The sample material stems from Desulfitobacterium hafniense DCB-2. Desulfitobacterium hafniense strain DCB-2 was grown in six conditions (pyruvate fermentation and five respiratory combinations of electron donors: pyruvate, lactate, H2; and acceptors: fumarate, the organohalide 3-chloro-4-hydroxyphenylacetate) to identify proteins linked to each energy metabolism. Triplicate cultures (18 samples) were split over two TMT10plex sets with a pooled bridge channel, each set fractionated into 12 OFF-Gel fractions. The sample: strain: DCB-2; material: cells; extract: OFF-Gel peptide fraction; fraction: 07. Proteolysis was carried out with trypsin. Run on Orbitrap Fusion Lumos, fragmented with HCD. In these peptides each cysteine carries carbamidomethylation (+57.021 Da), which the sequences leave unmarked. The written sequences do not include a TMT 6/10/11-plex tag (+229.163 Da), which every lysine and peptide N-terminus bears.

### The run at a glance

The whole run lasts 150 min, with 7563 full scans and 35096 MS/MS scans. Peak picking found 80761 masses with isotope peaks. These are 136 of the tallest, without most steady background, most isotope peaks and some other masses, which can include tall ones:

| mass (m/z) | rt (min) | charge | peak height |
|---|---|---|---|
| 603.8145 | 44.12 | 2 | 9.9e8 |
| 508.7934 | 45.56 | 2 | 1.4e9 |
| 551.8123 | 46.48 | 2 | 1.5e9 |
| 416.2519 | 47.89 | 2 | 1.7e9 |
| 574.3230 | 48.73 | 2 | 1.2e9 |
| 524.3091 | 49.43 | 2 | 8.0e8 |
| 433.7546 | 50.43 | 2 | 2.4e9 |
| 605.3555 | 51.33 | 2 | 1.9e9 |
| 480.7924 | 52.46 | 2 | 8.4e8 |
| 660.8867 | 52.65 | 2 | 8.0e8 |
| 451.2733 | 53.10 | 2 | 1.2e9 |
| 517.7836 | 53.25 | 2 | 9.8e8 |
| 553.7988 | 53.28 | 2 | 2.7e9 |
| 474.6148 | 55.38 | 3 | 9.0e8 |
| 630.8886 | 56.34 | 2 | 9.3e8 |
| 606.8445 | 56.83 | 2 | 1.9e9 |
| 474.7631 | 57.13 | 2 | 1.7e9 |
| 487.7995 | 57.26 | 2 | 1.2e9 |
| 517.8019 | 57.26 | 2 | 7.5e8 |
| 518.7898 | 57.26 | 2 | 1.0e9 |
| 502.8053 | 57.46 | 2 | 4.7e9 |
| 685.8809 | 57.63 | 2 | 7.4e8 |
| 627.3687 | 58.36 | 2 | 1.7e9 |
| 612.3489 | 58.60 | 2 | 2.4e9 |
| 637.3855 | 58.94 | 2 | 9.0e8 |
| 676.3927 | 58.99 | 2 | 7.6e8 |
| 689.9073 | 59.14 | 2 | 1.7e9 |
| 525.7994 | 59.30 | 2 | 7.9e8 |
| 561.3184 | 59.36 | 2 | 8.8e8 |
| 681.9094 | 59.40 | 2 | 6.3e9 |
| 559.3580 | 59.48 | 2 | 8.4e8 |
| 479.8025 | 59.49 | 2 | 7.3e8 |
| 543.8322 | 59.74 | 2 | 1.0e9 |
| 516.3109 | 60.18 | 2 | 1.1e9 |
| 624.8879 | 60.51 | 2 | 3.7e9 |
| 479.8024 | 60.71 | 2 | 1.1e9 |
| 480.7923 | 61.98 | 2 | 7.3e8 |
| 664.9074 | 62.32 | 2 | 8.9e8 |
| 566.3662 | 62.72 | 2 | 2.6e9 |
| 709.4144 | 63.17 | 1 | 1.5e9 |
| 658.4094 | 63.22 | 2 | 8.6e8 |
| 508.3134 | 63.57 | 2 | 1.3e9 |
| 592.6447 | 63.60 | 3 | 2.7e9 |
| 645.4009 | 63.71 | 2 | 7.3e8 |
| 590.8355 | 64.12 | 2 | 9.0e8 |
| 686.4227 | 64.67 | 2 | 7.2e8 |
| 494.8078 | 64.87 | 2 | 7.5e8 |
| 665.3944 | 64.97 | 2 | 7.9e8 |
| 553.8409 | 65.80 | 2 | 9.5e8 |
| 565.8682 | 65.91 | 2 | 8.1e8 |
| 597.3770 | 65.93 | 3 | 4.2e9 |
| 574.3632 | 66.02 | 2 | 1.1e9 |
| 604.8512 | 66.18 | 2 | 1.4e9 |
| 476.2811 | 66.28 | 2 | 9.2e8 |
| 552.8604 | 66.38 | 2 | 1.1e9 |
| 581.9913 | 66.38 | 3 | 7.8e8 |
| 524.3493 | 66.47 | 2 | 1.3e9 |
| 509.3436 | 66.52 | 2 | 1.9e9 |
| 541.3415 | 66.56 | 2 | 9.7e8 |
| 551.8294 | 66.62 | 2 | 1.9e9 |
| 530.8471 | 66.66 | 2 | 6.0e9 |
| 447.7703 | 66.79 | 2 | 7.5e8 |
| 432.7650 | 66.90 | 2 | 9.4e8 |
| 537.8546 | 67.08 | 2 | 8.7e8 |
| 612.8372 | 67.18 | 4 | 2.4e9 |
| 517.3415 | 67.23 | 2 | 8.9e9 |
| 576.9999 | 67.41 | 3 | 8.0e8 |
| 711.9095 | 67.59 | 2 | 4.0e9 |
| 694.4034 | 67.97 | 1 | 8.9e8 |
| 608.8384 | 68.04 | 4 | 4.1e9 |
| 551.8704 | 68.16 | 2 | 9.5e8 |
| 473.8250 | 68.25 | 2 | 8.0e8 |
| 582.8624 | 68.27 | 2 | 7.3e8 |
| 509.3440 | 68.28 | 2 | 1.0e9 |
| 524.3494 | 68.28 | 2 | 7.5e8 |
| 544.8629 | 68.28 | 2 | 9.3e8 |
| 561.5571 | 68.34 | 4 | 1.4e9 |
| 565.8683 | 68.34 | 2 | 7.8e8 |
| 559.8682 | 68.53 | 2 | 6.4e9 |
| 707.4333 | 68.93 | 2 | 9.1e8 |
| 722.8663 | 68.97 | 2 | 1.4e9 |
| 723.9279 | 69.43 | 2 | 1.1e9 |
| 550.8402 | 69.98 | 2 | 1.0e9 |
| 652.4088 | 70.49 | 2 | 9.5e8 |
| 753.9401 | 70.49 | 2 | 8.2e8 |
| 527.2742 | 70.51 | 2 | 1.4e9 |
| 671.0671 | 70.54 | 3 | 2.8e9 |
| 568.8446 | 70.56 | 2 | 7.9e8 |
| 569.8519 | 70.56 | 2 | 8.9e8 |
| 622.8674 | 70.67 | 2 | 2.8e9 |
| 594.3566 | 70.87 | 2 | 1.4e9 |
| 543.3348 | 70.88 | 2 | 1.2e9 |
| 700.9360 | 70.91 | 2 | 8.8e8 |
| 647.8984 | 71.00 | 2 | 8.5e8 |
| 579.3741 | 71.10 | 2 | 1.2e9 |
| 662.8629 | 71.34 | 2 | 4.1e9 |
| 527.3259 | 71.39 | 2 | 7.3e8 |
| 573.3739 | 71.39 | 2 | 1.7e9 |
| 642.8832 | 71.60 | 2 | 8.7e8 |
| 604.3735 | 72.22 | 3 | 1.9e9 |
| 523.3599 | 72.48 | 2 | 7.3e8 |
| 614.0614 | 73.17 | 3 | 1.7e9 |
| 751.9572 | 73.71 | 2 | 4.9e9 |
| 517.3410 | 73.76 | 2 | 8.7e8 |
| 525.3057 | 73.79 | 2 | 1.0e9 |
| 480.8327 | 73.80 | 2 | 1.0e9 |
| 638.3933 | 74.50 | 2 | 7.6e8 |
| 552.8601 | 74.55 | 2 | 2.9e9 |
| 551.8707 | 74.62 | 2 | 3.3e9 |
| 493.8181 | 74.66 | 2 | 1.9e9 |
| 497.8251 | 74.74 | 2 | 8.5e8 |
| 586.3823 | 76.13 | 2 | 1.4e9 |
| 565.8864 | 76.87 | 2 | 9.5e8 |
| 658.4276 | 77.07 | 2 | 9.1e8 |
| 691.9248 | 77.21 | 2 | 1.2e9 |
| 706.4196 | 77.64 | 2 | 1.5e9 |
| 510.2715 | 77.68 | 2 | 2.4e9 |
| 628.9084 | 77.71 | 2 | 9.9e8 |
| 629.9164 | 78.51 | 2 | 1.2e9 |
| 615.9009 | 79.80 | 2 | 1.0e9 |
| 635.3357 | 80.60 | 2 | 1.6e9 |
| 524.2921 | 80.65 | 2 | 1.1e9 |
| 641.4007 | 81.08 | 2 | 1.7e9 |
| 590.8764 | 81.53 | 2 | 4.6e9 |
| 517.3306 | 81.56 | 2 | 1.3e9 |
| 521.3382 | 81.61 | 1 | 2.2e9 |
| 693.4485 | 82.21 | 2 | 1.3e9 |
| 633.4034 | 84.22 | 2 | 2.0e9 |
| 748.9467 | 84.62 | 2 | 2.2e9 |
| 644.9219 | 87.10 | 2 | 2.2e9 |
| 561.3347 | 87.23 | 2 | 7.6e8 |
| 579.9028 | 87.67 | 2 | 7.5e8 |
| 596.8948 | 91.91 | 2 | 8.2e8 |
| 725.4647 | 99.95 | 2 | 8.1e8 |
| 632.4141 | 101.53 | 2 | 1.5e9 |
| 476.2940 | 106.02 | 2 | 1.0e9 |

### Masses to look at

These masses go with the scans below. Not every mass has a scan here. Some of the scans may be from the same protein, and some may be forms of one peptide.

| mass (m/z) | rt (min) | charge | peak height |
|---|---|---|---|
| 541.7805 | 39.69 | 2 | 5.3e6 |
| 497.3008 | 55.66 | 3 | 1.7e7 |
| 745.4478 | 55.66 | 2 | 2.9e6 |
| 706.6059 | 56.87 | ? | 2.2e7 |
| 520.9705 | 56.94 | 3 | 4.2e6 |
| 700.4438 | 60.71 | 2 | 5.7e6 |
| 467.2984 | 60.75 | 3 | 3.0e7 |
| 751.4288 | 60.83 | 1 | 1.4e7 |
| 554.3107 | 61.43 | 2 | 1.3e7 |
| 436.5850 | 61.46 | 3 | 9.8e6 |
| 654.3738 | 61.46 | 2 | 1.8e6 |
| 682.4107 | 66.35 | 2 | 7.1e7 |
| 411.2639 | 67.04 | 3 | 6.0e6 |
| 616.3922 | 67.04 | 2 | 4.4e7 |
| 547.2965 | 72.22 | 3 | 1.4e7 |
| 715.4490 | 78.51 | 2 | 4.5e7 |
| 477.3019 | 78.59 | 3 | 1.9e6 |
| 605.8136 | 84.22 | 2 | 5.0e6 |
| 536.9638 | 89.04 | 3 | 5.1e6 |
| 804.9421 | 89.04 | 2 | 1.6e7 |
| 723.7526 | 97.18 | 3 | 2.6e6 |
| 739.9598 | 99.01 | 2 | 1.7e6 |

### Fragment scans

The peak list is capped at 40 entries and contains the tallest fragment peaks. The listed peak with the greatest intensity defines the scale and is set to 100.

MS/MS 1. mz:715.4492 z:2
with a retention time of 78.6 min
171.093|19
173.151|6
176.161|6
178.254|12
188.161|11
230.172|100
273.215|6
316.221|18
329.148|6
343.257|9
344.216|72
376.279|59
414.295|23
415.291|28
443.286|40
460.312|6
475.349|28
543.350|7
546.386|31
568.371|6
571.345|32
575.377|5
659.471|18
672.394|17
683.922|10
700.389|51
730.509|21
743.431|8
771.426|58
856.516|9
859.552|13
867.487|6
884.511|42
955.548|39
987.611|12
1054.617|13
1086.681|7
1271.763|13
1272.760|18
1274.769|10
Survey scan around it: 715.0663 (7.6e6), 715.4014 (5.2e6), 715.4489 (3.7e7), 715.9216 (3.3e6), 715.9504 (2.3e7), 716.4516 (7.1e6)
Match: NVQEALAVK
Est. probability: 99%
From: Methyltransferase type 12 (Dhaf_4464, B8FVR5)
Fragment ions: tag ion (230.172); b1 (344.216); y1 (376.279); b5 (771.426); b4 (700.389); b6 (884.511); b2 (443.286); b7 (955.548); b3 (571.345); y3 (546.386); a2 (415.291); y2 (475.349); y5 (730.509); y4 (659.471); a1 (316.221); a4 (672.394); b8 (1054.617); y6 (859.552); y7 (987.611); a6 (856.516); a5 (743.431); y8 (1086.681); a3 (543.350); internal QEA (329.148); b6-NH3 (867.487)

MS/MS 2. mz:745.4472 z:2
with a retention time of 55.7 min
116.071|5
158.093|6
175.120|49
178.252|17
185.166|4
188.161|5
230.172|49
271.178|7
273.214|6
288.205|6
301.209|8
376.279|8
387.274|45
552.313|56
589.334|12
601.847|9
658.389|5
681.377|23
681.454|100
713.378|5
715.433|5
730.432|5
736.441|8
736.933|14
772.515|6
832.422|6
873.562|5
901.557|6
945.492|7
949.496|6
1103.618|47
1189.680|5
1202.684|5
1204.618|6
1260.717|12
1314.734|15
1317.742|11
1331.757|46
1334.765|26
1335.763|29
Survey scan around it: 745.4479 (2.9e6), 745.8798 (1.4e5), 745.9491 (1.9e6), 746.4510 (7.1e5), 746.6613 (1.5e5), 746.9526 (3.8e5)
Match: AKNESDVLR
Est. probability: 99%
From: Methyltransferase type 12 (Dhaf_4464, B8FVR5)
Fragment ions: b6++ (552.313); tag ion (230.172); y1 (175.120); b6 (1103.618); y3 (387.274); precursor-NH3++ (736.933); y5 (589.334); b7++ (601.847); b1 (301.209); precursor-H2O++ (736.441); y2-NH3 (271.178); y1-NH3 (158.093); a1 (273.214); y2 (288.205); y7 (832.422); b4 (901.557); b3 (772.515); a4 (873.562); y8 (1189.680); b8++ (658.389); b7 (1202.684)

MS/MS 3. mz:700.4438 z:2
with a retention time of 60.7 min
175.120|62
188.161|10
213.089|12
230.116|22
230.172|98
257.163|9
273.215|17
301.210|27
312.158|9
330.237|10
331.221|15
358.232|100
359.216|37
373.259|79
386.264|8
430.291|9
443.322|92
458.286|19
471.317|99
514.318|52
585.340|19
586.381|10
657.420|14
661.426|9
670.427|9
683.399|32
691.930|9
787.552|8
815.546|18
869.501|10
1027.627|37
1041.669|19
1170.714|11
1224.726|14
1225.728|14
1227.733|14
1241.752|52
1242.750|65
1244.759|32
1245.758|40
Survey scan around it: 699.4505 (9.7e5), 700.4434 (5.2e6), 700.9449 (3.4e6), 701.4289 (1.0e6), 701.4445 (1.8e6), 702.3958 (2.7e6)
Match: EVKPDVVR
Est. probability: 99%
From: Phosphoesterase RecJ domain protein (Dhaf_3674, B8FR04)
Fragment ions: tag ion (230.172); y3 (373.259); y1 (175.120); b5++ (514.318); b1 (359.216); b5 (1027.627); b2 (458.286); y5 (585.340); y7 (1041.669); b3 (815.546); a1 (331.221); internal PDV (312.158); precursor-NH3++ (691.930); y2-NH3 (257.163); a2 (430.291); a3 (787.552)

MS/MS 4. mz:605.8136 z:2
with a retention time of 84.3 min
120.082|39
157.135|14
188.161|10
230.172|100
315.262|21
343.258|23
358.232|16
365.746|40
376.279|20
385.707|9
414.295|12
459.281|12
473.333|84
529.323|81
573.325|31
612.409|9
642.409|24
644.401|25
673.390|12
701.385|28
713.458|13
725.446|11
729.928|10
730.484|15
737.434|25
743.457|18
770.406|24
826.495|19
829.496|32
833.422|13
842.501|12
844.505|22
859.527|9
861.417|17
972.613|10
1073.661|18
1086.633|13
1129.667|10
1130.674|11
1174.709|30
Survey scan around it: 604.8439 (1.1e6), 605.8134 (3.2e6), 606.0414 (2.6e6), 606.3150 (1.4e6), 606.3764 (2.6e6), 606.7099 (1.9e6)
Match: QTNQCFAL
Est. probability: 95%
From: Hydrolase (Dhaf_4886, B8G0E4)
Fragment ions: tag ion (230.172); Imm-F (120.082); b3 (573.325); b4 (701.385); b5 (861.417); b1 (358.232); a5 (833.422); b2 (459.281); a4 (673.390)

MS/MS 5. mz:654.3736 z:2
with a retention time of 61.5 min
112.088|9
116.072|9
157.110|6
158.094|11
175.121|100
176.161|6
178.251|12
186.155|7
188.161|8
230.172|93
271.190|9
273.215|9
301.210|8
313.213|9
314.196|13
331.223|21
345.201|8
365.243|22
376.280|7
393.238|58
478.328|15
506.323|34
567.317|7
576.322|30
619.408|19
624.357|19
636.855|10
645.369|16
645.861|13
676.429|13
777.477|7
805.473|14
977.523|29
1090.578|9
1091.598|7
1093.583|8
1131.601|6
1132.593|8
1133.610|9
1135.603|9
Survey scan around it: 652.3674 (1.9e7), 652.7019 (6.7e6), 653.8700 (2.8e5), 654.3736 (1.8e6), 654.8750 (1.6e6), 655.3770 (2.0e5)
Match: YILGEGDRR
Est. probability: 99%
From: Flagellar biosynthesis protein FlhF (Dhaf_4133, B8FTQ0)
Fragment ions: y1 (175.121); tag ion (230.172); b1 (393.238); b2 (506.323); b7 (977.523); a1 (365.243); y2 (331.223); b3 (619.408); precursor-H2O++ (645.369); a2 (478.328); b5 (805.473); y2-NH3 (314.196); b4 (676.429); precursor-NH3++ (645.861); y1-NH3 (158.094); y2-H2O (313.213); Imm-R-NH3 (112.088); b8++ (567.317); a5 (777.477); y1-H2O (157.110)

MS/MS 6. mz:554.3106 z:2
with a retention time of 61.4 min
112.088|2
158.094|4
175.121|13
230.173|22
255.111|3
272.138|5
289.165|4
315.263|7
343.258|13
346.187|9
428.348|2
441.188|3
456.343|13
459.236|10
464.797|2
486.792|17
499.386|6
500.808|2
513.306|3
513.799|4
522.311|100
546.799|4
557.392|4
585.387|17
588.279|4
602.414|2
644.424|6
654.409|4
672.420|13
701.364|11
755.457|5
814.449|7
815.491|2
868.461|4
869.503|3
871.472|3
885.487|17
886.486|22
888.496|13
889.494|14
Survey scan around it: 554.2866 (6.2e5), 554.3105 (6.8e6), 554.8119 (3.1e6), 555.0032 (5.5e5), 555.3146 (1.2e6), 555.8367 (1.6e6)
Match: LLESM[Oxidation]NR
Est. probability: 99%
From: Flagellar biosynthesis protein FlhF (Dhaf_4133, B8FTQ0)
Fragment ions: precursor-CH4SO++ (522.311); tag ion (230.173); b3 (585.387); y1 (175.121); b4 (672.420); b2 (456.343); b1 (343.258); y6-CH4SO (701.364); y4-CH4SO (459.236); a1 (315.263); a4 (644.424); y2-NH3 (272.138); b5-CH4SO (755.457); b4-H2O (654.409); y2 (289.165); y1-NH3 (158.094); a3 (557.392); y5-CH4SO (588.279); b6-CH4SO (869.503); a2 (428.348); Imm-R-NH3 (112.088)

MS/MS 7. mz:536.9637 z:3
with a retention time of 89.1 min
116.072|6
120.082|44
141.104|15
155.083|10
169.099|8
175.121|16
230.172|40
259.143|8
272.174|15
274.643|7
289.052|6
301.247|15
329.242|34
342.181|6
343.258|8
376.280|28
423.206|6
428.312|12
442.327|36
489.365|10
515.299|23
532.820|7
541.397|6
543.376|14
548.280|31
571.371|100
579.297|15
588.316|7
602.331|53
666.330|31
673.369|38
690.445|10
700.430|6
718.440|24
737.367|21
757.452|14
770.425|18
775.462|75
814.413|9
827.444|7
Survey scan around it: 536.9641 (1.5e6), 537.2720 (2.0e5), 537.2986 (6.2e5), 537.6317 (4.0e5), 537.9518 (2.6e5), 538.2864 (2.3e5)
Match: VLEFGPASGVM[Oxidation]TR
Est. probability: 99%
From: Methyltransferase type 12 (Dhaf_4464, B8FVR5)
Fragment ions: b3 (571.371); b5 (775.462); y6-CH4SO (602.331); Imm-F (120.082); tag ion (230.172); y7-CH4SO (673.369); b2 (442.327); b1 (329.242); y6 (666.330); b4 (718.440); y5-CH4SO (515.299); y7 (737.367); y8-CH4SO (770.425); y1 (175.121); a1 (301.247); y5 (579.297); internal PA-CO (141.104); a3 (543.376); b5-H2O (757.452); internal GP (155.083); a4 (690.445); y2-NH3 (259.143); internal PA (169.099); y9-CH4SO (827.444); y3 (423.206); b4-H2O (700.430)

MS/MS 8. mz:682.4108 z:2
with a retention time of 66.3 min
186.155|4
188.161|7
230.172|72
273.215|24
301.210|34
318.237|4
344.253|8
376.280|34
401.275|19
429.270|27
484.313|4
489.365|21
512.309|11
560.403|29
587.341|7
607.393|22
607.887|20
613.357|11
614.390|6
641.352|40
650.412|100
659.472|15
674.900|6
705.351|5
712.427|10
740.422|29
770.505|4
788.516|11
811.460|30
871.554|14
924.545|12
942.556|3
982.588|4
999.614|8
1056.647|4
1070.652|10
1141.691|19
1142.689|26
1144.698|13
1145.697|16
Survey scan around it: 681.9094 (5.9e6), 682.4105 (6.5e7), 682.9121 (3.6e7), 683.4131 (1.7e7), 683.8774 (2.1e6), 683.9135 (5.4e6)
Match: AQM[Oxidation]EVALK
Est. probability: 99%
From: Methyltransferase type 12 (Dhaf_4464, B8FVR5)
Fragment ions: precursor-CH4SO++ (650.412); tag ion (230.172); b4-CH4SO (641.352); y1 (376.280); b1 (301.210); b6-CH4SO (811.460); b5-CH4SO (740.422); y3 (560.403); b2 (429.270); a1 (273.215); y2 (489.365); a2 (401.275); y4 (659.472); y6-CH4SO (871.554); b7-CH4SO (924.545); b3-CH4SO (512.309); y5 (788.516); y7-CH4SO (999.614); b4 (705.351); y5-H2O (770.505)

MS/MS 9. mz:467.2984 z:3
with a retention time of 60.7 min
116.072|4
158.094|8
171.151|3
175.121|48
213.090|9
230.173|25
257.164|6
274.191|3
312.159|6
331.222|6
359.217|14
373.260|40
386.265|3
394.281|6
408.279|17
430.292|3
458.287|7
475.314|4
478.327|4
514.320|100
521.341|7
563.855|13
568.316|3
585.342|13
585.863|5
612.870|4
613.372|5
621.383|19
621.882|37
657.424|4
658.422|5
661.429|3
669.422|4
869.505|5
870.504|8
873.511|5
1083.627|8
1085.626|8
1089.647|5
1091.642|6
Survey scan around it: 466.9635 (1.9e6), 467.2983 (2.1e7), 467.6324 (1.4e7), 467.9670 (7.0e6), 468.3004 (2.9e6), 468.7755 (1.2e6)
The same neutral mass as scan 3, at another charge and at about the same time. Shared peaks include that scan's b1, b2, b5++, y1, y3 and y5.
Match: EVKPDVVR
Est. probability: 99%
From: Phosphoesterase RecJ domain protein (Dhaf_3674, B8FR04)
Fragment ions: b5++ (514.320); y1 (175.121); y3 (373.260); tag ion (230.173); b3++ (408.279); b1 (359.217); b6++ (563.855); y5 (585.342); internal PD (213.090); y1-NH3 (158.094); b2 (458.287); y7++ (521.341); internal PDV (312.159); y2-NH3 (257.164); a1 (331.222); internal VKPD (669.422); y2 (274.191); y5-NH3 (568.316); a2 (430.292)

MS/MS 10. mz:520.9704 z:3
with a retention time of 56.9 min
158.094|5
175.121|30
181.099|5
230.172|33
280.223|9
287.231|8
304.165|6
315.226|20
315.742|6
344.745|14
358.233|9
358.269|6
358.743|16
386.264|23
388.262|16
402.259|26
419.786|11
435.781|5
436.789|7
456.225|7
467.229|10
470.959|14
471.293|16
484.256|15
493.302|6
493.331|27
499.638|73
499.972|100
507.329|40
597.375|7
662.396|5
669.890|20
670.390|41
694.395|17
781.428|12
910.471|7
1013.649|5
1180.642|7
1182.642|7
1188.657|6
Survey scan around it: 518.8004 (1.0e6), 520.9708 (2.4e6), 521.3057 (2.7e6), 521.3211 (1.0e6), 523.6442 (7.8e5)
Match: KESPLPM[Oxidation]ER
Est. probability: 85%
Alternatives: KESPLP[Oxidation]MER (prob. 10%)
Same sequence; the site is what is uncertain.
From: Flagellar biosynthesis protein FlhF (Dhaf_4133, B8FTQ0)
Fragment ions for the leading candidate: precursor-CH4SO+++ 13C (499.972); precursor-CH4SO+++ (499.638); b5++ (507.329); tag ion (230.172); y1 (175.121); b3++ (402.259); y6-CH4SO (694.395); b2++ (358.743); y4-CH4SO (484.256); y7-CH4SO (781.428); y8-CH4SO (910.471); y2 (304.165); b5 (1013.649); y1-NH3 (158.094)

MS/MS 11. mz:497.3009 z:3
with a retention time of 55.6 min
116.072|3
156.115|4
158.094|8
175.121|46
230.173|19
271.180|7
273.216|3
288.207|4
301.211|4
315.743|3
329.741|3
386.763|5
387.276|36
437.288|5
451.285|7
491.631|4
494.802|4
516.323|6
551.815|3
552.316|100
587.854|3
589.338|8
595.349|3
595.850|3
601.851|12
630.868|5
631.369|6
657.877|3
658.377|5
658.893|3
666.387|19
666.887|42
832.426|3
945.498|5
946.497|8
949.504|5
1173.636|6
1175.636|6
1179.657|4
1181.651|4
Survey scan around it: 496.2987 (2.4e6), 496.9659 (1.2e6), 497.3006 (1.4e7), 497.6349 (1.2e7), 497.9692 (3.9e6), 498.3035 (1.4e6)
Same neutral mass as scan 2, in a different charge state and at about the same time. Shared peaks include that scan's b1, b6++, b7++, y1, y2, y3, y5 and y7.
Match: AKNESDVLR
Est. probability: 99%
From: Methyltransferase type 12 (Dhaf_4464, B8FVR5)
Fragment ions: b6++ (552.316); y1 (175.121); y3 (387.276); tag ion (230.173); b7++ (601.851); y1-NH3 (158.094); y5 (589.338); y2-NH3 (271.180); b4++ (451.285); b3++ (386.763); b1 (301.211); b5++ (494.802); precursor-NH3+++ (491.631); y2 (288.207); y7 (832.426); y8++ 13C (595.850); a1 (273.216); y8++ (595.349); b2++ (329.741)

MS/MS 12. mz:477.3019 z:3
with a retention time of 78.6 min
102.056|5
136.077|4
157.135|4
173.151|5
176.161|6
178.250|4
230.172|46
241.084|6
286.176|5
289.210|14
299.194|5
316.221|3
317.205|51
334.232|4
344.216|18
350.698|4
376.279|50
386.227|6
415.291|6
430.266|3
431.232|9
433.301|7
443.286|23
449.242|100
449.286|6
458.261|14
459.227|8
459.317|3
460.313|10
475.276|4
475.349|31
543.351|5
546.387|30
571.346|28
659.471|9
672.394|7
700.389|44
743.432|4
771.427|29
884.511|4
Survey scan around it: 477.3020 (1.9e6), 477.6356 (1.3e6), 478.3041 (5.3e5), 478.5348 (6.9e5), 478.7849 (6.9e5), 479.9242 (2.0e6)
Same neutral mass as scan 1, in a different charge state and at about the same time. The peaks in common include that scan's b3, b4, b5, b6, y1, y2, y3 and y4.
Match: NVQEALAVK
Est. probability: 99%
From: Methyltransferase type 12 (Dhaf_4464, B8FVR5)
Fragment ions: y1 (376.279); tag ion (230.172); b4 (700.389); y2 (475.349); y3 (546.387); b5 (771.427); b3 (571.346); b2 (443.286); b1 (344.216); y4 (659.471); a4 (672.394); a2 (415.291); a3 (543.351); Imm-E (102.056); a5 (743.432); b6 (884.511); a1 (316.221)

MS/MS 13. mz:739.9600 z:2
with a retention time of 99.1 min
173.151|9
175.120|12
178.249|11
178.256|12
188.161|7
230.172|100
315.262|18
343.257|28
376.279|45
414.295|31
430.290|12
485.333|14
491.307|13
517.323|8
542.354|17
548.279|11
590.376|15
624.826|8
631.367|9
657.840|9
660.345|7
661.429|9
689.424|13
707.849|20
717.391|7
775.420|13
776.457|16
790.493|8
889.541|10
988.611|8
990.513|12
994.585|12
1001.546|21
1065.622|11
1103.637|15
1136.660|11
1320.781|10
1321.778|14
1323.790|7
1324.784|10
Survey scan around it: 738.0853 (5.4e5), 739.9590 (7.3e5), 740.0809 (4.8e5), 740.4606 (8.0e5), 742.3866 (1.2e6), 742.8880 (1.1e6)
Match: LAAGFSIVDK
Est. probability: 99%
From: Flagellar biosynthesis protein FlhF (Dhaf_4133, B8FTQ0)
Fragment ions: tag ion (230.172); y1 (376.279); b2 (414.295); b1 (343.257); a1 (315.262); b4 (542.354); b6 (776.457); y3 (590.376); b9 (1103.637); b3 (485.333); y2 (491.307); b5 (689.424); y7 (994.585); y9 (1136.660); y8 (1065.622); b7 (889.541); a5 (661.429); b8 (988.611); y5 (790.493)

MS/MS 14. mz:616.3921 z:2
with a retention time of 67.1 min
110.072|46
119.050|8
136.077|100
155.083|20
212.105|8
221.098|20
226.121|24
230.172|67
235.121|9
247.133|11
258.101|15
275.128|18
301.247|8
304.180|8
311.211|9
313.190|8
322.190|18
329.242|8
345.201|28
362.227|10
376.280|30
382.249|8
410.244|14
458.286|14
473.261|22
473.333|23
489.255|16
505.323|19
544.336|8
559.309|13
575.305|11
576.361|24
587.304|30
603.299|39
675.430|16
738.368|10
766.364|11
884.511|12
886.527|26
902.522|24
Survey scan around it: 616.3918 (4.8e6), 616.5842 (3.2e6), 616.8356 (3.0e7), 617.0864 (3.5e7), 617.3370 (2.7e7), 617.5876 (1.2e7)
Match: VEVTTPK
Est. probability: 90%
From: Flagellar biosynthesis protein FlhF (Dhaf_4133, B8FTQ0)
Fragment ions: tag ion (230.172); y1 (376.280); y2 (473.333); y4 (675.430); b2 (458.286); a1 (301.247); b1 (329.242)

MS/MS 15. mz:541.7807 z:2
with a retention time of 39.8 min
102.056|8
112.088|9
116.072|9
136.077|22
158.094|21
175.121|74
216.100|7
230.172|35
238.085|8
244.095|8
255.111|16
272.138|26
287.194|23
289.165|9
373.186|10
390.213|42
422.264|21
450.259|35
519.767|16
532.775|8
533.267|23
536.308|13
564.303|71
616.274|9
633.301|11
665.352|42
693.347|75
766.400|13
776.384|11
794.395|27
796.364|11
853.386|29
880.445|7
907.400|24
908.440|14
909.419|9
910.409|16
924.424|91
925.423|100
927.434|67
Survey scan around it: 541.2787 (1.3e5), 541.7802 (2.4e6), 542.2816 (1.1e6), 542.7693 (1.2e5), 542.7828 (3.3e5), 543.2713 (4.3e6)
Match: GYNETNR
Est. probability: 99%
From: Methyltransferase type 12 (Dhaf_4464, B8FVR5)
Fragment ions: b4 (693.347); y1 (175.121); b3 (564.303); a4 (665.352); y3 (390.213); tag ion (230.172); b2 (450.259); b5 (794.395); y2-NH3 (272.138); precursor-NH3++ (533.267); b1 (287.194); Imm-Y (136.077); y1-NH3 (158.094); a2 (422.264); b6 (908.440); a3 (536.308); a5 (766.400); y6 (796.364); y5 (633.301); b5-H2O (776.384); y3-NH3 (373.186); y2 (289.165); Imm-R-NH3 (112.088); y5-NH3 (616.274); precursor-H2O++ (532.775); Imm-E (102.056); internal NE (244.095); internal TN (216.100); a6 (880.445)

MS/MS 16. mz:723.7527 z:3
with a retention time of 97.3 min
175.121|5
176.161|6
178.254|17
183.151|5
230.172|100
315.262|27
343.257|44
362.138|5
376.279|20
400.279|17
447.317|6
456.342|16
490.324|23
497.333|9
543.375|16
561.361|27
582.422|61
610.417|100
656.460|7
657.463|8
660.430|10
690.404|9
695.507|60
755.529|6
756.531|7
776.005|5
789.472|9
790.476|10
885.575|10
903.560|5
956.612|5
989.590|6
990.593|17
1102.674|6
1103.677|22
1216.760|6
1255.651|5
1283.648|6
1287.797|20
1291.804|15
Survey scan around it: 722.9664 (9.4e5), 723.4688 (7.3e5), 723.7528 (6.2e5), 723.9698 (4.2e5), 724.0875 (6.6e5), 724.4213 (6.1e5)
Match: unknown

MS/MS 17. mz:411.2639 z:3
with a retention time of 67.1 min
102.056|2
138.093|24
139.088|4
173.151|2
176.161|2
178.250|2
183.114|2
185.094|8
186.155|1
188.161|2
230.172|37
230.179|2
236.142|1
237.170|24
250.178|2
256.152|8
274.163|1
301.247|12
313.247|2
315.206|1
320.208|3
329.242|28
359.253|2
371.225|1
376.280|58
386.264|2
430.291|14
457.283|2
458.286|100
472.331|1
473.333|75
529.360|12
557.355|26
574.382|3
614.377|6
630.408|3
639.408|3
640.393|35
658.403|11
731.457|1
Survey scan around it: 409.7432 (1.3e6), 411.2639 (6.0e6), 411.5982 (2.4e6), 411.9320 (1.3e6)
Same neutral mass as scan 14, at another charge and at about the same time. Shared peaks include that scan's b1, b2, y1 and y2.
Match: VEVTTPK
Est. probability: 99%
From: Flagellar biosynthesis protein FlhF (Dhaf_4133, B8FTQ0)
Fragment ions: b2 (458.286); y2 (473.333); y1 (376.280); tag ion (230.172); b4-H2O (640.393); b1 (329.242); b3 (557.355); y2++ (237.170); a2 (430.291); a1 (301.247); a3 (529.360); b4 (658.403); y3 (574.382); a4 (630.408); Imm-E (102.056); y1-NH3 (359.253)

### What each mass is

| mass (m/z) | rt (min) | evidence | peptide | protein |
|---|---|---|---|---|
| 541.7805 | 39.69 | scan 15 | GYNETNR | Methyltransferase type 12 (B8FVR5) |
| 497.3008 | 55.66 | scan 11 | AKNESDVLR | Methyltransferase type 12 (B8FVR5) |
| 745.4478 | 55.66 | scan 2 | AKNESDVLR | Methyltransferase type 12 (B8FVR5) |
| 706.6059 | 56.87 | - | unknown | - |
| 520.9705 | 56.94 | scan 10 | KESPLPM[Oxidation]ER (site uncertain) | Flagellar biosynthesis protein FlhF (B8FTQ0) |
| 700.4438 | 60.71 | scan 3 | EVKPDVVR | Phosphoesterase RecJ domain protein (B8FR04) |
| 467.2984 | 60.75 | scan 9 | EVKPDVVR | Phosphoesterase RecJ domain protein (B8FR04) |
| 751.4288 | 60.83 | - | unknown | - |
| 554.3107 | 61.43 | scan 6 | LLESM[Oxidation]NR | Flagellar biosynthesis protein FlhF (B8FTQ0) |
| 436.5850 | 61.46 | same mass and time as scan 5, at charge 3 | YILGEGDRR | Flagellar biosynthesis protein FlhF (B8FTQ0) |
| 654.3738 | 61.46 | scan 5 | YILGEGDRR | Flagellar biosynthesis protein FlhF (B8FTQ0) |
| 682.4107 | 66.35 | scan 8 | AQM[Oxidation]EVALK | Methyltransferase type 12 (B8FVR5) |
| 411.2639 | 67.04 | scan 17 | VEVTTPK | Flagellar biosynthesis protein FlhF (B8FTQ0) |
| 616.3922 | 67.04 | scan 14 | VEVTTPK | Flagellar biosynthesis protein FlhF (B8FTQ0) |
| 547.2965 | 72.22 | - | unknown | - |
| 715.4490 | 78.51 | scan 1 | NVQEALAVK | Methyltransferase type 12 (B8FVR5) |
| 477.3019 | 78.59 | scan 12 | NVQEALAVK | Methyltransferase type 12 (B8FVR5) |
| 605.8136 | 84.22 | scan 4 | QTNQCFAL | Hydrolase (B8G0E4) |
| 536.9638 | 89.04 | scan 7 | VLEFGPASGVM[Oxidation]TR | Methyltransferase type 12 (B8FVR5) |
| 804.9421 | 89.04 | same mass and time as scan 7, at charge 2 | VLEFGPASGVM[Oxidation]TR | Methyltransferase type 12 (B8FVR5) |
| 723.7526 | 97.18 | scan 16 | unknown | - |
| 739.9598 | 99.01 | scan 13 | LAAGFSIVDK | Flagellar biosynthesis protein FlhF (B8FTQ0) |

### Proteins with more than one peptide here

- Scans 1, 2, 7, 8, 11, 12 and 15: 5 peptides of Methyltransferase type 12 (Dhaf_4464, B8FVR5). These scans cover residues 37-49, 267-273, 404-420 and 441-449 of its 543 residues.
- Scans 5, 6, 10, 13, 14 and 17: 5 peptides of Flagellar biosynthesis protein FlhF (Dhaf_4133, B8FTQ0). These scans cover residues 79-87, 107-113, 130-136, 236-245 and 403-411 of its 412 residues.